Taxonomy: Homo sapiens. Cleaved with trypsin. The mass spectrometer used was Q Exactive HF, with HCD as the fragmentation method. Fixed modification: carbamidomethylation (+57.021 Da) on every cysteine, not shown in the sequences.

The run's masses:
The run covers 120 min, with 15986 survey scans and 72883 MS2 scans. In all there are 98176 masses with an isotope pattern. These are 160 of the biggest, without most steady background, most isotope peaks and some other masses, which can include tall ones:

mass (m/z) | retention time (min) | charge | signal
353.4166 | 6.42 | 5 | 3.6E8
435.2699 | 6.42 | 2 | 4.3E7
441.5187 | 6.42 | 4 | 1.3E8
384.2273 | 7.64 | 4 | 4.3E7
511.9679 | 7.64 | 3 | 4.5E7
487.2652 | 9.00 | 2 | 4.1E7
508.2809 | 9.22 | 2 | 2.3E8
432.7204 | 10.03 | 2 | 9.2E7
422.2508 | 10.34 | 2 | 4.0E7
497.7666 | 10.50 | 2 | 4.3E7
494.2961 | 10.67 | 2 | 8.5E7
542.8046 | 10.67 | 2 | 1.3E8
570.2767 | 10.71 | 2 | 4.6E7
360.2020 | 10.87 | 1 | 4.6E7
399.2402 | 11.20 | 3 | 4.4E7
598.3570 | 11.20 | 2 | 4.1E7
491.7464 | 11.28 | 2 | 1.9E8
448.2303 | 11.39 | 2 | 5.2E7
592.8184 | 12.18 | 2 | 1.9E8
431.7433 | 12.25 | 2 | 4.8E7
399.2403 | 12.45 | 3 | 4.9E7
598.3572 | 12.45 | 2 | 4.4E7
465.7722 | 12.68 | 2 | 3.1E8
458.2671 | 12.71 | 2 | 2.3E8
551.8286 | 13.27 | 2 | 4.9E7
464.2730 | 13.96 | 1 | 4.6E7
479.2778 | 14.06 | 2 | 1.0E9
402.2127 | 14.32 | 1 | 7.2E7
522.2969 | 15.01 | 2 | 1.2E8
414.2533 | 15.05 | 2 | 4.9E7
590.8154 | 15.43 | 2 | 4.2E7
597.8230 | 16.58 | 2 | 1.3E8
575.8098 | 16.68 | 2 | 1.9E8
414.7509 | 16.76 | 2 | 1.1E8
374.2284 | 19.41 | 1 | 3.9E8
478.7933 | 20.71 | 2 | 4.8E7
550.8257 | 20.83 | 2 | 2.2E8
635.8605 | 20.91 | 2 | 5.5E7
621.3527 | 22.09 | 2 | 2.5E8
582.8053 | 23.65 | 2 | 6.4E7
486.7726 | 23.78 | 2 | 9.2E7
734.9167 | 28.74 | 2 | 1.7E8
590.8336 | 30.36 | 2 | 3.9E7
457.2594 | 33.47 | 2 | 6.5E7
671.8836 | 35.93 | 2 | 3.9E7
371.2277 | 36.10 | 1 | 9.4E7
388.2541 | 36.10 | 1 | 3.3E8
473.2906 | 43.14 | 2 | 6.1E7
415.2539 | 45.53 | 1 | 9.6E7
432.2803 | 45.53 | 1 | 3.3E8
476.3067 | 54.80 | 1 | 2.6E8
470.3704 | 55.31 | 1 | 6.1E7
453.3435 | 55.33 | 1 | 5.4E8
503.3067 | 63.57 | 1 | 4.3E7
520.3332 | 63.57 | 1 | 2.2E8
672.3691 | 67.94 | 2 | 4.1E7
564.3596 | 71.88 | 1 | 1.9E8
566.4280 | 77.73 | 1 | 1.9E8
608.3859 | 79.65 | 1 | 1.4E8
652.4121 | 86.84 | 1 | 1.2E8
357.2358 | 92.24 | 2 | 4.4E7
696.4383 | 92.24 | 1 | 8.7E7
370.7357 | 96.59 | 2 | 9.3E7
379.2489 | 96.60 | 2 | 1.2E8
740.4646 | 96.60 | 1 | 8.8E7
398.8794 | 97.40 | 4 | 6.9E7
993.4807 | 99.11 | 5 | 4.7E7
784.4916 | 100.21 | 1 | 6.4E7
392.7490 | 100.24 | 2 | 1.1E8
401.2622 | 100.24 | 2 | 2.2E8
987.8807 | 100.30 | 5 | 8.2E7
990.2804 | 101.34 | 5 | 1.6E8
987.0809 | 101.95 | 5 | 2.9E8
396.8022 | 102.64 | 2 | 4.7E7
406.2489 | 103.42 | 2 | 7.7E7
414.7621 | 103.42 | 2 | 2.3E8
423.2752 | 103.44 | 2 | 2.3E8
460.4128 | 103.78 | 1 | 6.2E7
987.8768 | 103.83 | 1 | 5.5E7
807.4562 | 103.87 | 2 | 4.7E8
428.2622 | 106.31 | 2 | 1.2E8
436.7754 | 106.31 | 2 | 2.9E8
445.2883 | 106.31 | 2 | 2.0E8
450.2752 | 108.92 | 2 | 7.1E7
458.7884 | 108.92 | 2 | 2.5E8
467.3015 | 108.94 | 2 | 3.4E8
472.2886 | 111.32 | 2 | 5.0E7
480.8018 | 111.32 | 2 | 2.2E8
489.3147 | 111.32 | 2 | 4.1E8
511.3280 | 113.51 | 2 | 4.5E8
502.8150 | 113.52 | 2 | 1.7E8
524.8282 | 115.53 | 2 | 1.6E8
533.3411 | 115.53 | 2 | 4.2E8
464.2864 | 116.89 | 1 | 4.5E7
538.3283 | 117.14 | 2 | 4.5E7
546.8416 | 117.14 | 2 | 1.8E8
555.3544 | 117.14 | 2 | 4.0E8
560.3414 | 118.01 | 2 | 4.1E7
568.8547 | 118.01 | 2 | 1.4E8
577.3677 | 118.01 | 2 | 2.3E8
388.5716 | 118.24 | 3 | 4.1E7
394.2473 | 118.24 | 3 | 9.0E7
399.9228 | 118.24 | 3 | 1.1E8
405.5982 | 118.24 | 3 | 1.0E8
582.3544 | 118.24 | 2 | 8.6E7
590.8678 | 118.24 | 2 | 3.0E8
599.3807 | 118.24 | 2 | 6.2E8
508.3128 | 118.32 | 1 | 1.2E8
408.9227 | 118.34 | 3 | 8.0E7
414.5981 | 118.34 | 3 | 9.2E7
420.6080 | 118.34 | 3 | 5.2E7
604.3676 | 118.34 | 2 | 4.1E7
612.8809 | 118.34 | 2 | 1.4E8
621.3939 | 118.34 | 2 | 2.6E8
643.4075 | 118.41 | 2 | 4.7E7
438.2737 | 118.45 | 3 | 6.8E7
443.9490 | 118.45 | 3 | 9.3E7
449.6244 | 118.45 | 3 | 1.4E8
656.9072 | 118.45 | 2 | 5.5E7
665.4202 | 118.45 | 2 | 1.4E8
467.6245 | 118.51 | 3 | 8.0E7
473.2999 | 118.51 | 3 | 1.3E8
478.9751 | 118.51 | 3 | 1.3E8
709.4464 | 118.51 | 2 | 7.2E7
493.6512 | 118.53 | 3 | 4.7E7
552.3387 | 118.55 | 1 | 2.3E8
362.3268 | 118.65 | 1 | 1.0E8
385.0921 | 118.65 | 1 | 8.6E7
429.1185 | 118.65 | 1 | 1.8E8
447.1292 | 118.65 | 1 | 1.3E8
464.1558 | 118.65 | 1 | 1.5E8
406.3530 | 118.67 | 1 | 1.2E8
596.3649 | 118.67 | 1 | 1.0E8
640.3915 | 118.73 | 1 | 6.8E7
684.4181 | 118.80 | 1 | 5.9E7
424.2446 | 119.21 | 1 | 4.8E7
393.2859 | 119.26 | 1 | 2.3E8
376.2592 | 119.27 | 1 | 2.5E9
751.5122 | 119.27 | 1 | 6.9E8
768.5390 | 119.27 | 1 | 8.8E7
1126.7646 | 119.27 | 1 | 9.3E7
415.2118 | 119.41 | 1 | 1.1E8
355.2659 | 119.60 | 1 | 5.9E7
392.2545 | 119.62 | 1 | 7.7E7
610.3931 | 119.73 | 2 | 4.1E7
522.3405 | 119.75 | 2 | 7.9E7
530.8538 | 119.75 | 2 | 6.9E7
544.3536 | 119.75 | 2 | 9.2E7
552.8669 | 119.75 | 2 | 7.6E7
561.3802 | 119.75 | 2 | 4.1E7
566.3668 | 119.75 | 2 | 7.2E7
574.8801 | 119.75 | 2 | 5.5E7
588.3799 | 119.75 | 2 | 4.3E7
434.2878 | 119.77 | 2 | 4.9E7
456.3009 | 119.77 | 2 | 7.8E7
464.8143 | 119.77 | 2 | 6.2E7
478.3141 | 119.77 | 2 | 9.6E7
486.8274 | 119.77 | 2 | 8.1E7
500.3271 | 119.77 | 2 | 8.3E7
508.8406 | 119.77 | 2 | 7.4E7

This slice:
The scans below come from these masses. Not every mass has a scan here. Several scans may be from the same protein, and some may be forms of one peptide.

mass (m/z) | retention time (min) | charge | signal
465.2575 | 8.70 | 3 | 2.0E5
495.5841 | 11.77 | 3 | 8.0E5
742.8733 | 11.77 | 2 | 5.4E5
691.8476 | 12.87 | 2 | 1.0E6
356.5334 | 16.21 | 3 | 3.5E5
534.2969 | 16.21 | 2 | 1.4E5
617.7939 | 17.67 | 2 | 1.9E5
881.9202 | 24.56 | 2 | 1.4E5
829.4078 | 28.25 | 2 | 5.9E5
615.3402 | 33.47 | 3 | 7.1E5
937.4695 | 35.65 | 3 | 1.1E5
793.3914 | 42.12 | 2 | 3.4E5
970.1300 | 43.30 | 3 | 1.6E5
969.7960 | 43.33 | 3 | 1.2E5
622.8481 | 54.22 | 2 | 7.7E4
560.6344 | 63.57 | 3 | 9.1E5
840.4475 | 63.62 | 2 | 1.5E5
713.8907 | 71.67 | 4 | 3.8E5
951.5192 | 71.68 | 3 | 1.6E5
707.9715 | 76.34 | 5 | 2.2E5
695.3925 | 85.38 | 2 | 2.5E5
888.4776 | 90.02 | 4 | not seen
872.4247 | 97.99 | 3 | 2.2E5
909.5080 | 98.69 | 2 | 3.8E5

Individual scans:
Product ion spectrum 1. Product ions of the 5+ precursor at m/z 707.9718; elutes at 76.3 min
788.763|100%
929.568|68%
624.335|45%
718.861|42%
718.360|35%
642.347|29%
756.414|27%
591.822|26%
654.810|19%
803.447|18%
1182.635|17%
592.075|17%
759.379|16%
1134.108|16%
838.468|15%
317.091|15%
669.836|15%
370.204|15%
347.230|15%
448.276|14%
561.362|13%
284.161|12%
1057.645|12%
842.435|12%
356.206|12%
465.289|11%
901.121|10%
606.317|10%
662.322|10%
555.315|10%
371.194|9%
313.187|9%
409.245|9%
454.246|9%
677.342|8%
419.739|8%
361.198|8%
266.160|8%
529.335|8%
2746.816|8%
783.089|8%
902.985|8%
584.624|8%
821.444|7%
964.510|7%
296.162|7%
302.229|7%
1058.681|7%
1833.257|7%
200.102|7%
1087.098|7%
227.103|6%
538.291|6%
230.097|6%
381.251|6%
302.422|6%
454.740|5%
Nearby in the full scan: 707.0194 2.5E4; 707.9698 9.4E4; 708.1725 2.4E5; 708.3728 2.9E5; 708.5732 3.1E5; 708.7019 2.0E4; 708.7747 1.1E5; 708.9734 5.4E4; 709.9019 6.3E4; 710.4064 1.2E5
Fragment assignments:
200.10,b2
227.10,int PE
266.16,int HK
284.16,int SPV
296.16,b3-NH3
313.19,b3
347.23,y2
371.19,int SPVS
409.25,b4-NH3
448.28,y3
465.29,y8^2
529.34,y9^2
538.29,b5-NH3
555.32,b5
561.36,y4
624.34,b6-H2O
642.35,b6
677.34,int PDAQHK
756.41,y20^3
788.76,y21^3
803.45,y14^2
821.44,b8-NH3
838.47,b8
929.57,y8
1134.11,y20^2
1182.64,y21^2
Interpretation: QAILESPVSSCPPELANHPDAQHKPGTILTK(lac)K
Match confidence: about even, 40%
From: Probable ATP-dependent RNA helicase DDX23 (DDX23, Q9BUQ8), if the peptide is right

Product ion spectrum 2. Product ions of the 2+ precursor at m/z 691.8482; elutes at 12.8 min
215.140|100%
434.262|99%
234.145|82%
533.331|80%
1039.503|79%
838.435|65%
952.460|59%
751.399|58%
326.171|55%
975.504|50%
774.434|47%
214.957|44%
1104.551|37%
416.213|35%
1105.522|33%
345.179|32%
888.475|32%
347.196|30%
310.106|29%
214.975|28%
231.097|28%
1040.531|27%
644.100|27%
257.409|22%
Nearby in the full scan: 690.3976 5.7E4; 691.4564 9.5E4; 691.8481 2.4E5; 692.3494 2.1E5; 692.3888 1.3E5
Fragment assignments:
215.14,b2
231.10,int TE
234.15,y2
326.17,b3-H2O
434.26,y3
533.33,y4
751.40,y6
774.43,y7-CH4SO
838.44,y7
888.48,y8-CH4SO
1039.50,y9
1104.55,y10-CH4SO
Interpretation: LTESNSAM(ox)VK(lac)SK
Match confidence: more likely than not, 75%
From: Nuclear receptor corepressor 2 (NCOR2, Q9Y618), if the peptide is right

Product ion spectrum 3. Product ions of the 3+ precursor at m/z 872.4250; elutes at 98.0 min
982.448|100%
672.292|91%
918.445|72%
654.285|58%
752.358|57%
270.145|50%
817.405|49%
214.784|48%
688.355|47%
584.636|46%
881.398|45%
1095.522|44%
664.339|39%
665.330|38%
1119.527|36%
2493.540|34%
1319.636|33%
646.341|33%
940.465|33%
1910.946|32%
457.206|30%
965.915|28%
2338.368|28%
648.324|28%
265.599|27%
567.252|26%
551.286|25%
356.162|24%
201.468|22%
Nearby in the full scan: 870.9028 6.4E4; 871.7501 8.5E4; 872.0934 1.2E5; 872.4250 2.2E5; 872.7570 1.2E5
Fragment assignments:
356.16,b4
457.21,b5
551.29,y5
648.32,y11^2
654.29,b7-H2O
665.33,y6
672.29,b7
688.36,y7-CH4SO
752.36,y7
817.41,y8-CH4SO
881.40,y8
918.45,y9-CH4SO
982.45,y9
1095.52,y10
Interpretation: SPGNTSQPPAFFSK(lac)LTESNSAM(ox)VK as its M+2 isotope
Match confidence: about even, 40%
From: Nuclear receptor corepressor 2 (NCOR2, Q9Y618), if the peptide is right

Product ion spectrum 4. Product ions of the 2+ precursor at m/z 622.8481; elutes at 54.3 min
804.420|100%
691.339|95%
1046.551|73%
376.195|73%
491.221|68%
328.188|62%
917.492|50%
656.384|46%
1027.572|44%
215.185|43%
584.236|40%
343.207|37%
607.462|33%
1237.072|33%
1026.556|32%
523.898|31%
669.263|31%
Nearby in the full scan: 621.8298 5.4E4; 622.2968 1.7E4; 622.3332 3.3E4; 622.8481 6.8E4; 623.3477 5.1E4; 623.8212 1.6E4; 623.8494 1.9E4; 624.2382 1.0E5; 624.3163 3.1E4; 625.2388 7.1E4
Fragment assignments:
328.19,b3
376.20,y4
491.22,y5
691.34,y6
804.42,y7
1046.55,y9
Interpretation: VVELLK(lac)DGSGR
Match confidence: highly likely, 90%
From: Kinesin light chain 2 (KLC2, Q9H0B6)

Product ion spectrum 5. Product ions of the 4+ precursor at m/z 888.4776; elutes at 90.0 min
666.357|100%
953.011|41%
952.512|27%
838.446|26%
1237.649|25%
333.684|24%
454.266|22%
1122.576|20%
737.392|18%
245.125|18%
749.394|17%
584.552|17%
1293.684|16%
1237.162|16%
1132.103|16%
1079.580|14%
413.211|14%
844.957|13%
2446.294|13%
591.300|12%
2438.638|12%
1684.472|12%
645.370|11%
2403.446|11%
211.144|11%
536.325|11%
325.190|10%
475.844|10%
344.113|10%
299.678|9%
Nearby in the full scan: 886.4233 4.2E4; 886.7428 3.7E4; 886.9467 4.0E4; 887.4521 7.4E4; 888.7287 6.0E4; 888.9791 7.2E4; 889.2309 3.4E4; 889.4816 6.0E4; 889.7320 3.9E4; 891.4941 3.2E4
Fragment assignments:
211.14,int LP
325.19,int APGV
333.68,y6^2
413.21,y3
454.27,int PGVK(lac)
645.37,y12^2
666.36,y6
737.39,y7
749.39,b8
838.45,y8
844.96,b16^2
952.51,b18^2
953.01,b18^2 iso1
1079.58,y10
1122.58,b22-H2O^2
Interpretation: LGGEAAHLPHLRPLPESQPSSSPLLQTAPGVK(lac)GH
Match confidence: about even, 40%
From: Nuclear receptor corepressor 2 (NCOR2, Q9Y618), if the peptide is right

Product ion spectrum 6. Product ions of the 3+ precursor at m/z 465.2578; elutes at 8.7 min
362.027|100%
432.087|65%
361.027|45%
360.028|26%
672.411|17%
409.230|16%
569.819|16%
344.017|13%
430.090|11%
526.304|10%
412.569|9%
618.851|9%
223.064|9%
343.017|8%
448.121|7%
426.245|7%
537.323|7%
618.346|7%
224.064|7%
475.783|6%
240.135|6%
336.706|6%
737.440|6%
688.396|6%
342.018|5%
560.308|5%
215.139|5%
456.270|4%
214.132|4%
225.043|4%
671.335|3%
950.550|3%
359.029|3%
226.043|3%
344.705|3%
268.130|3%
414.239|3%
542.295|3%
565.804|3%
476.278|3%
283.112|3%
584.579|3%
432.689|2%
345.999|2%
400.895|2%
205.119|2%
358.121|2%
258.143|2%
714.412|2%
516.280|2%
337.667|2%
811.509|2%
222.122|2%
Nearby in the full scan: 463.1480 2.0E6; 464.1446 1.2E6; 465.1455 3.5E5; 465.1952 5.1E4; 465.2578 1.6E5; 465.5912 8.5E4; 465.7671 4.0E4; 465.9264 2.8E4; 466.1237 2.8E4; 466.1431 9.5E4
Fragment assignments:
205.12,y3^2
409.23,y3
412.57,y11^3
475.78,y8^2
526.30,y9^2
537.32,y4
569.82,y10^2
618.35,y11^2
618.85,y11^2 iso1
737.44,y5
950.55,y8
Interpretation: SAPSTGGVK(lac)KPHR
Match confidence: about even, 40%
From: Histone H3.3 (H3-3A, P84243), if the peptide is right

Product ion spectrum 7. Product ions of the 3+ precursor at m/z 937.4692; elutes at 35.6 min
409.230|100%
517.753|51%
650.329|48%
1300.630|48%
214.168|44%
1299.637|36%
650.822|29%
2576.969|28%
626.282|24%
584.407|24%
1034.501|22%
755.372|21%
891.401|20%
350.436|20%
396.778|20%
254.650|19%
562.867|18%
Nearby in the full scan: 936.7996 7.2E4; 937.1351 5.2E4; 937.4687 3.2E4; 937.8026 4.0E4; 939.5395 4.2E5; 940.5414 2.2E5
Fragment assignments:
409.23,y3
517.75,y10^2
650.33,y13^2
755.37,b14^2
1034.50,y10
1299.64,y13
1300.63,y13 iso1
Interpretation: TPAK(lac)NLAPHHASPDPPAPPASASDPHR as its M+2 isotope
Match confidence: about even, 40%
From: Nuclear receptor corepressor 2 (NCOR2, Q9Y618), if the peptide is right

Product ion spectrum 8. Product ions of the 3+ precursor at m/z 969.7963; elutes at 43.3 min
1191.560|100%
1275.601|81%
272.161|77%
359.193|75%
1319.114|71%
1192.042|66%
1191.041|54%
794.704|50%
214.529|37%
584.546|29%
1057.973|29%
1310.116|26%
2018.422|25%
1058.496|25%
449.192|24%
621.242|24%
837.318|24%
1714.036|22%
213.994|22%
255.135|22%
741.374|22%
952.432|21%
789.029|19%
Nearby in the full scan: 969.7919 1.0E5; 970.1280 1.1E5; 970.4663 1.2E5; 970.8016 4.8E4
Fragment assignments:
255.14,b2-NH3
272.16,b2
359.19,b3
449.19,y3
621.24,y5
837.32,y7
1191.04,y23^2
1310.12,b26^2
Interpretation: AK(lac)SPAPGLASGDRPPSVSSVHSEGDCNR
Match confidence: about even, 40%
From: Nuclear receptor corepressor 2 (NCOR2, Q9Y618), if the peptide is right

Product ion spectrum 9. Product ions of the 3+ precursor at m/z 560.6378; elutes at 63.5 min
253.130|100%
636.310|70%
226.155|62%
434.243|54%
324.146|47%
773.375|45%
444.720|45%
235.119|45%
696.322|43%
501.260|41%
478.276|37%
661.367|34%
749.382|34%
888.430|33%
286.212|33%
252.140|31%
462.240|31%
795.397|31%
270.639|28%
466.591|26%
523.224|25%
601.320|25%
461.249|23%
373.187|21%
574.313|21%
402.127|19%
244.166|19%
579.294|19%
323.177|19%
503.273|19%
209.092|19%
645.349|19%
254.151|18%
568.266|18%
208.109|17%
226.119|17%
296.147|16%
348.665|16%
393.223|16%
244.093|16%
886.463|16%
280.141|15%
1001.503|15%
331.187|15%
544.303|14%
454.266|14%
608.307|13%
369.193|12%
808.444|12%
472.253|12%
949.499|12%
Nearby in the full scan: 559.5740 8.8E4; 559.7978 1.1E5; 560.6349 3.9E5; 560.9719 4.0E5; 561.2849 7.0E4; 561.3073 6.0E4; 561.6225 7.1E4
Fragment assignments:
208.11,b2-H2O
209.09,b2-NH3
226.12,b2
235.12,y2-H2O
244.09,int GGE
252.14,y4^2
253.13,y2
254.15,int GPV
280.14,int AAH
323.18,y6^2
331.19,b6-H2O^2
393.22,int AAHL
444.72,y9^2
454.27,int GPVK(lac)
461.25,b5-H2O
462.24,b5-NH3
466.59,y13^3
501.26,y10^2
503.27,y4
574.31,y5
601.32,y11^2
645.35,y6
661.37,b6-H2O
888.43,y9
1001.50,y10
Interpretation: QPGPVK(lac)LGGEAAHLPH
Match confidence: highly likely, 90%
From: Nuclear receptor corepressor 2 (NCOR2, Q9Y618)

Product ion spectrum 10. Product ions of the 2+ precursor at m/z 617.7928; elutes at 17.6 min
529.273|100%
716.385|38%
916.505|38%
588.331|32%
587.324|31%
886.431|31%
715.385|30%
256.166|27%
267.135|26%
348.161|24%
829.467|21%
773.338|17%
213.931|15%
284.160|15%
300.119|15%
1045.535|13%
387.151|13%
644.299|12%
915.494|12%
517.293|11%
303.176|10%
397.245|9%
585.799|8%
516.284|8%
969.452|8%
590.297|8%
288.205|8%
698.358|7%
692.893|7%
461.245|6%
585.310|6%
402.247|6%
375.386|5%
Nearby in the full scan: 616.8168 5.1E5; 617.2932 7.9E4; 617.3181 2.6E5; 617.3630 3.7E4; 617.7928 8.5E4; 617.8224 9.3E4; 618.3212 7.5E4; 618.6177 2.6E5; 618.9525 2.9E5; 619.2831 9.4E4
Fragment assignments:
284.16,b2-CH4SO
348.16,b2
397.25,b3-CH4SO
461.25,b3
529.27,y4
644.30,y5
773.34,y6
886.43,y7
Interpretation: K(lac)M(ox)LEDPQER as its M+1 isotope
Match confidence: highly likely, 90%
From: Probable ATP-dependent RNA helicase DDX23 (DDX23, Q9BUQ8)

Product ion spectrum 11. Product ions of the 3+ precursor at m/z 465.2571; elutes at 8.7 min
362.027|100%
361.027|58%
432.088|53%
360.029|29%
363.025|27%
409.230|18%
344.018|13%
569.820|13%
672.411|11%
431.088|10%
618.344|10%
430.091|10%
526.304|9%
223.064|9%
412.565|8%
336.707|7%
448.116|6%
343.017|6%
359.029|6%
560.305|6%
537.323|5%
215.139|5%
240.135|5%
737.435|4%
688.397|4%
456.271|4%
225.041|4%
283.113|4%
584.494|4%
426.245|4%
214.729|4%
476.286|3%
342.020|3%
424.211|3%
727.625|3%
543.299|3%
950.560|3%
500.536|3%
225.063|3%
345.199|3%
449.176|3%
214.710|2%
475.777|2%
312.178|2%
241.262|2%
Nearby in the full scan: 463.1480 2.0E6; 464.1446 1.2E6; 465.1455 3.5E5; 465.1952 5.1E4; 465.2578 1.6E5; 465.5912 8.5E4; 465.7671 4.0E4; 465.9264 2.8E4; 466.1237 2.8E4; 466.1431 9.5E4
Fragment assignments:
312.18,y2
409.23,y3
412.57,y11^3
475.78,y8^2
526.30,y9^2
537.32,y4
569.82,y10^2
618.34,y11^2
737.44,y5
950.56,y8
Interpretation: SAPSTGGVK(lac)KPHR
Match confidence: about even, 40%
From: Histone H3.3 (H3-3A, P84243), if the peptide is right

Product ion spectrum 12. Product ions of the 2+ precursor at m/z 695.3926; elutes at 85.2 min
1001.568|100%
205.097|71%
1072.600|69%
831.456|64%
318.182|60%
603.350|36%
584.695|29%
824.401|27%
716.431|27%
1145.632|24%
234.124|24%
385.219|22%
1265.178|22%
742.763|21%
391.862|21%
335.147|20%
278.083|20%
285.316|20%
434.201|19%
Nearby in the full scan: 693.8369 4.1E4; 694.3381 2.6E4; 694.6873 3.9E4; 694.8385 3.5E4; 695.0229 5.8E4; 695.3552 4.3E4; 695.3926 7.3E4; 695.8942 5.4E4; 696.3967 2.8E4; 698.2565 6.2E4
Fragment assignments:
205.10,b2
318.18,b3
385.22,y3-H2O
603.35,y4
716.43,y5
831.46,y6
1001.57,y8
1072.60,y9
Interpretation: GFIAGIDLK(lac)QQK
Match confidence: more likely than not, 75%
From: Probable ATP-dependent RNA helicase DDX23 (DDX23, Q9BUQ8), if the peptide is right

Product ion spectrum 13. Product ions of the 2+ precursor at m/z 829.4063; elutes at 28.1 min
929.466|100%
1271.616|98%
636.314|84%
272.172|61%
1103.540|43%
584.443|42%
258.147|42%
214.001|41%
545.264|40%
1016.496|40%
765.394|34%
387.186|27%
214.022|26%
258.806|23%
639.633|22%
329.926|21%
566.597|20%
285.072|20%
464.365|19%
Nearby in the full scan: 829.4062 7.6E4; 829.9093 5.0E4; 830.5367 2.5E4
Fragment assignments:
258.15,b3
272.17,y2
387.19,b4
545.26,y5
636.31,y12^2
929.47,y8
1016.50,y9
1103.54,y10
1271.62,y12
Interpretation: SGLEPASSPSK(lac)GSEPR
Match confidence: about even, 40%
From: Nuclear receptor corepressor 2 (NCOR2, Q9Y618), if the peptide is right

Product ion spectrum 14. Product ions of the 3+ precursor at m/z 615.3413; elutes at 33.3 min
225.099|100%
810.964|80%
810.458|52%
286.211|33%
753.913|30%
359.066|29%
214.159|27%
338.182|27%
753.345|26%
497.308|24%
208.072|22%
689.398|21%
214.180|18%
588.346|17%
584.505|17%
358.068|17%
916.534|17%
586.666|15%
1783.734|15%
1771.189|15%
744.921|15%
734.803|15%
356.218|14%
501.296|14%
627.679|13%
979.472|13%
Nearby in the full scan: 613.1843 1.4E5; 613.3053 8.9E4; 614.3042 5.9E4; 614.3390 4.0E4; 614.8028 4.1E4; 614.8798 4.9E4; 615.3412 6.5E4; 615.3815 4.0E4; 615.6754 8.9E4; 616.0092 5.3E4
Fragment assignments:
225.10,b2
338.18,b3
497.31,y5
689.40,y12^2
744.92,y13-H2O^2
753.91,y13^2
810.46,y14^2
810.96,y14^2 iso1
Interpretation: SHLEGELRPK(lac)QPGPVK
Match confidence: less likely, 35%
From: Nuclear receptor corepressor 2 (NCOR2, Q9Y618), if the peptide is right

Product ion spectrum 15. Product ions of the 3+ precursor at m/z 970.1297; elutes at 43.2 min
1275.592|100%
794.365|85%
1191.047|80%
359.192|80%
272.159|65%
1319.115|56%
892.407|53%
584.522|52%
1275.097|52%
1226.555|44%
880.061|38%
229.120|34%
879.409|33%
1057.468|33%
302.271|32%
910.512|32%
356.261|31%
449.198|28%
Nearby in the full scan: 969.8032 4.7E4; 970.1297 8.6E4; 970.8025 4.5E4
Fragment assignments:
272.16,b2
359.19,b3
449.20,y3
879.41,y26^3
892.41,y16^2
1057.47,y20^2
1191.05,y23^2
1226.56,y24^2
1275.10,y25^2
1275.59,y25^2 iso1
Interpretation: AK(lac)SPAPGLASGDRPPSVSSVHSEGDCNR as its M+1 isotope
Match confidence: about even, 40%
From: Nuclear receptor corepressor 2 (NCOR2, Q9Y618), if the peptide is right

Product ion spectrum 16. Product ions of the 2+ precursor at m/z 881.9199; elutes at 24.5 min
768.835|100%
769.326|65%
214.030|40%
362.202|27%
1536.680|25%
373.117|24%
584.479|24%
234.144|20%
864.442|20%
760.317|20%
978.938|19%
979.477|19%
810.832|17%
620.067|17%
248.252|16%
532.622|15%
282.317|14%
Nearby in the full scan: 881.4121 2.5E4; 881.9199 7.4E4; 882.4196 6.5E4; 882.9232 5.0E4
Fragment assignments:
234.14,y2
362.20,y4
373.12,int PDC
760.32,y14-NH3^2
768.84,y14^2
864.44,y8
979.48,y9
1536.68,y14
Interpretation: IIPDCNADNSK(lac)TGASK
Match confidence: about even, 40%
From: Upstream stimulatory factor 2 (USF2, Q15853), if the peptide is right

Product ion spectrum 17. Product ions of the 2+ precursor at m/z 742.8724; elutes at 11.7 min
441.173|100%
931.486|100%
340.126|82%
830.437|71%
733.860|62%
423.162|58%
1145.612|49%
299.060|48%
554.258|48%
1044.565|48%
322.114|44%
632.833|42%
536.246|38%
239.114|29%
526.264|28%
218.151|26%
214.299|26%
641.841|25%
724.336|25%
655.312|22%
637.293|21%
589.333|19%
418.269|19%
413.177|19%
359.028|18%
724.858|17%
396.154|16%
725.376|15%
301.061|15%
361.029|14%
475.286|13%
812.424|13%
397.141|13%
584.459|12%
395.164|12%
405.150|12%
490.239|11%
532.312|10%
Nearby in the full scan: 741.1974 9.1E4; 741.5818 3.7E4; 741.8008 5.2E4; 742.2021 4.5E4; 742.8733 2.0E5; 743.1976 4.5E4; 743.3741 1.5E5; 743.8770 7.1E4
Fragment assignments:
218.15,y2
239.11,int HT
322.11,b3-H2O
340.13,b3
413.18,a4
418.27,y3
423.16,b4-H2O
441.17,b4
475.29,y4
526.26,a5
532.31,y5
536.25,b5-H2O
554.26,b5
589.33,y6
632.83,y13-H2O^2
637.29,b6-H2O
641.84,y13^2
655.31,b6
724.34,b7-H2O
733.86,p-H2O^2
812.42,y9-H2O
830.44,y9
931.49,y10
1044.57,y11
1145.61,y12
Interpretation: SDHTLTSPGGGGK(lac)AK
Match confidence: more likely than not, 70%
From: Nuclear receptor corepressor 2 (NCOR2, Q9Y618), if the peptide is right

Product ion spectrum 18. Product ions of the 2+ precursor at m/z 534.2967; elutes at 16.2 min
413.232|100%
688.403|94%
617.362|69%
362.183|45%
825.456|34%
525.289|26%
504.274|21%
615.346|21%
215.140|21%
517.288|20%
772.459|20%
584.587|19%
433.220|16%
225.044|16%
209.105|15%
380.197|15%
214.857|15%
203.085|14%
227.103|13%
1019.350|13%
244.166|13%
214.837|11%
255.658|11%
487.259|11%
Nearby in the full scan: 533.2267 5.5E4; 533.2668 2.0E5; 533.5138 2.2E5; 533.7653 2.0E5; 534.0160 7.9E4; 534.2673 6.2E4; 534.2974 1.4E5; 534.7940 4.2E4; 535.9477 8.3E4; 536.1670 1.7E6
Fragment assignments:
209.11,int HA
215.14,a2
362.18,b3-H2O
380.20,b3
413.23,y6^2
433.22,b4-H2O
487.26,y3-NH3
504.27,y3
525.29,p-H2O^2
617.36,y4
688.40,y5
825.46,y6
Interpretation: ELHAIK(lac)ER
Match confidence: highly likely, 85%
From: Probable ATP-dependent RNA helicase DDX23 (DDX23, Q9BUQ8)

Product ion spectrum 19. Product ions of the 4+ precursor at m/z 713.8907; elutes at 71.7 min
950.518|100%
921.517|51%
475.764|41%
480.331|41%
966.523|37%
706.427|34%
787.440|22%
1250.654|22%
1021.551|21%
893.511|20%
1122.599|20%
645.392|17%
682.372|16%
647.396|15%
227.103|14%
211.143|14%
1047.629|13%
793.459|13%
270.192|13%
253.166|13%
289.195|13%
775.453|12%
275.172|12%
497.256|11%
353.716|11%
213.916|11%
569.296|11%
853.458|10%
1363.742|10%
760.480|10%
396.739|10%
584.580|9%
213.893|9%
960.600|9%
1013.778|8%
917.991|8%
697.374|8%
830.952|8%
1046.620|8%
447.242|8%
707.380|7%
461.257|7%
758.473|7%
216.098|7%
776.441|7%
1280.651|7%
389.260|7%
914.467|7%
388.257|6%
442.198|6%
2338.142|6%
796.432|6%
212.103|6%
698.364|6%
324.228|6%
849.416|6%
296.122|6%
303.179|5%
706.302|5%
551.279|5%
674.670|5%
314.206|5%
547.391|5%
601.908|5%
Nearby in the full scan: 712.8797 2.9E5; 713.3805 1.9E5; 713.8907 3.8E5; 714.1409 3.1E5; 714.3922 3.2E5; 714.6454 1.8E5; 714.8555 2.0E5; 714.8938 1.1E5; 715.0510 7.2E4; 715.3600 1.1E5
Fragment assignments:
211.14,int PL
216.10,int SQ
227.10,int PE
253.17,b2-NH3
270.19,b2
289.20,b5^2
303.18,y2
324.23,int PLL
353.72,b6^2
461.26,b8^2
475.76,y8^2
480.33,b4
497.26,y4
569.30,int PSSSPL
682.37,y12^2
697.37,y5
706.43,b6
775.45,b7-H2O
776.44,b7-NH3
787.44,y14^2
793.46,b7
796.43,y6
830.95,y15^2
853.46,y7
917.99,y17^2
921.52,b8
950.52,y8
966.52,y18^2
1021.55,y9
1122.60,y10
1250.65,y11
1363.74,y12
Interpretation: LRPLPESQPSSSPLLQTAPGVK(lac)GHQR
Match confidence: highly likely, 90%
From: Nuclear receptor corepressor 2 (NCOR2, Q9Y618)

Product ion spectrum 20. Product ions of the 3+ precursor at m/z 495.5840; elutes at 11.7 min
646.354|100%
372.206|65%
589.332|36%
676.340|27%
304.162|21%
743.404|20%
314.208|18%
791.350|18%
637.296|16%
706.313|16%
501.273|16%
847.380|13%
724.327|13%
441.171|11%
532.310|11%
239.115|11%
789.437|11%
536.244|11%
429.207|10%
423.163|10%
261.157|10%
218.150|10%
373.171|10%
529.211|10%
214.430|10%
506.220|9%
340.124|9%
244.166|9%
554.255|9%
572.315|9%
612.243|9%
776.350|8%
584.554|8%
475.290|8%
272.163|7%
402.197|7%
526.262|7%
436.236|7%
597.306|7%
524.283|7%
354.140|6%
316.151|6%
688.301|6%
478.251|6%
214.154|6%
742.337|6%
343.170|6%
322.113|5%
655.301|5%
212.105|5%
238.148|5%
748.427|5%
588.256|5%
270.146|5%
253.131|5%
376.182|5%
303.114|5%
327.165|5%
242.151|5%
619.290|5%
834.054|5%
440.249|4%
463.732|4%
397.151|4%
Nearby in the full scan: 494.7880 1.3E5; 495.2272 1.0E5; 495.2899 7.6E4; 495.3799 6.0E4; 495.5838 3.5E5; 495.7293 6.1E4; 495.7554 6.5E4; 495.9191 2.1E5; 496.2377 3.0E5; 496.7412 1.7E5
Fragment assignments:
212.11,int PGG
218.15,y2
238.15,y4^2
239.12,int HT
244.17,int K(lac)A-CO
272.16,int K(lac)A
322.11,b3-H2O
340.12,b3
354.14,int DHT
372.21,y8^2
423.16,b4-H2O
441.17,b4
475.29,y4
526.26,a5
532.31,y5
536.24,b5-H2O
554.26,b5
589.33,y6
637.30,b6-H2O
646.35,y7
655.30,b6
724.33,b7-H2O
742.34,b7
743.40,y8
Interpretation: SDHTLTSPGGGGK(lac)AK
Match confidence: more likely than not, 75%
From: Nuclear receptor corepressor 2 (NCOR2, Q9Y618), if the peptide is right

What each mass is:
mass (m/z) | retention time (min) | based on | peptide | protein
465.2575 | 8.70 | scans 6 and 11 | SAPSTGGVK(lac)KPHR (only a guess) | H3-3A, if the peptide is right
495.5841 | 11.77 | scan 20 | SDHTLTSPGGGGK(lac)AK (uncertain) | NCOR2, if the peptide is right
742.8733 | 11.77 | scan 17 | SDHTLTSPGGGGK(lac)AK (uncertain) | NCOR2, if the peptide is right
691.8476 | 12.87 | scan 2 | LTESNSAM(ox)VK(lac)SK (uncertain) | NCOR2, if the peptide is right
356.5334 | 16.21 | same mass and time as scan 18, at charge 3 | ELHAIK(lac)ER | DDX23
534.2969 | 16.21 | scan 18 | ELHAIK(lac)ER | DDX23
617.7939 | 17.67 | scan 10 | K(lac)M(ox)LEDPQER as its M+1 isotope | DDX23
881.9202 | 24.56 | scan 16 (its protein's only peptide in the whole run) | IIPDCNADNSK(lac)TGASK (only a guess) | USF2, if the peptide is right (rests on one peptide)
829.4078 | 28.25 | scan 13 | SGLEPASSPSK(lac)GSEPR (only a guess) | NCOR2, if the peptide is right
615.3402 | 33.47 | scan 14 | SHLEGELRPK(lac)QPGPVK (only a guess) | NCOR2, if the peptide is right
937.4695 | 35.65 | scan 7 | TPAK(lac)NLAPHHASPDPPAPPASASDPHR as its M+2 isotope (only a guess) | NCOR2, if the peptide is right
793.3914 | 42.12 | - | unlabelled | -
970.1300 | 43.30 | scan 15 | AK(lac)SPAPGLASGDRPPSVSSVHSEGDCNR as its M+1 isotope (only a guess) | NCOR2, if the peptide is right
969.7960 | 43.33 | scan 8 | AK(lac)SPAPGLASGDRPPSVSSVHSEGDCNR (only a guess) | NCOR2, if the peptide is right
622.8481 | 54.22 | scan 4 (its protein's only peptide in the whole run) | VVELLK(lac)DGSGR | KLC2 (rests on one peptide)
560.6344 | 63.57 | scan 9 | QPGPVK(lac)LGGEAAHLPH | NCOR2
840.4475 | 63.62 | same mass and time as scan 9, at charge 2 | QPGPVK(lac)LGGEAAHLPH | NCOR2
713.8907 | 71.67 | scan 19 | LRPLPESQPSSSPLLQTAPGVK(lac)GHQR | NCOR2
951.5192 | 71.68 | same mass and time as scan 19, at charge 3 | LRPLPESQPSSSPLLQTAPGVK(lac)GHQR | NCOR2
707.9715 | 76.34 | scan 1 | QAILESPVSSCPPELANHPDAQHKPGTILTK(lac)K (only a guess) | DDX23, if the peptide is right
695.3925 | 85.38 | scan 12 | GFIAGIDLK(lac)QQK (uncertain) | DDX23, if the peptide is right
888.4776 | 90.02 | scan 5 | LGGEAAHLPHLRPLPESQPSSSPLLQTAPGVK(lac)GH (only a guess) | NCOR2, if the peptide is right
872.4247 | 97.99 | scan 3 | SPGNTSQPPAFFSK(lac)LTESNSAM(ox)VK as its M+2 isotope (only a guess) | NCOR2, if the peptide is right
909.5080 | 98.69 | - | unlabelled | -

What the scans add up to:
- Scans 9 and 19: 2 peptides of Nuclear receptor corepressor 2 (NCOR2, Q9Y618). These scans cover residues 2087-2128 of its 2514 residues. Scans 2, 3, 5, 7, 8, 13, 14, 15, 17 and 20 may belong here too.
- Scans 10 and 18: 2 peptides of Probable ATP-dependent RNA helicase DDX23 (DDX23, Q9BUQ8). These scans cover residues 204-212 and 246-253 of its 820 residues. Scans 1 and 12 may belong here too.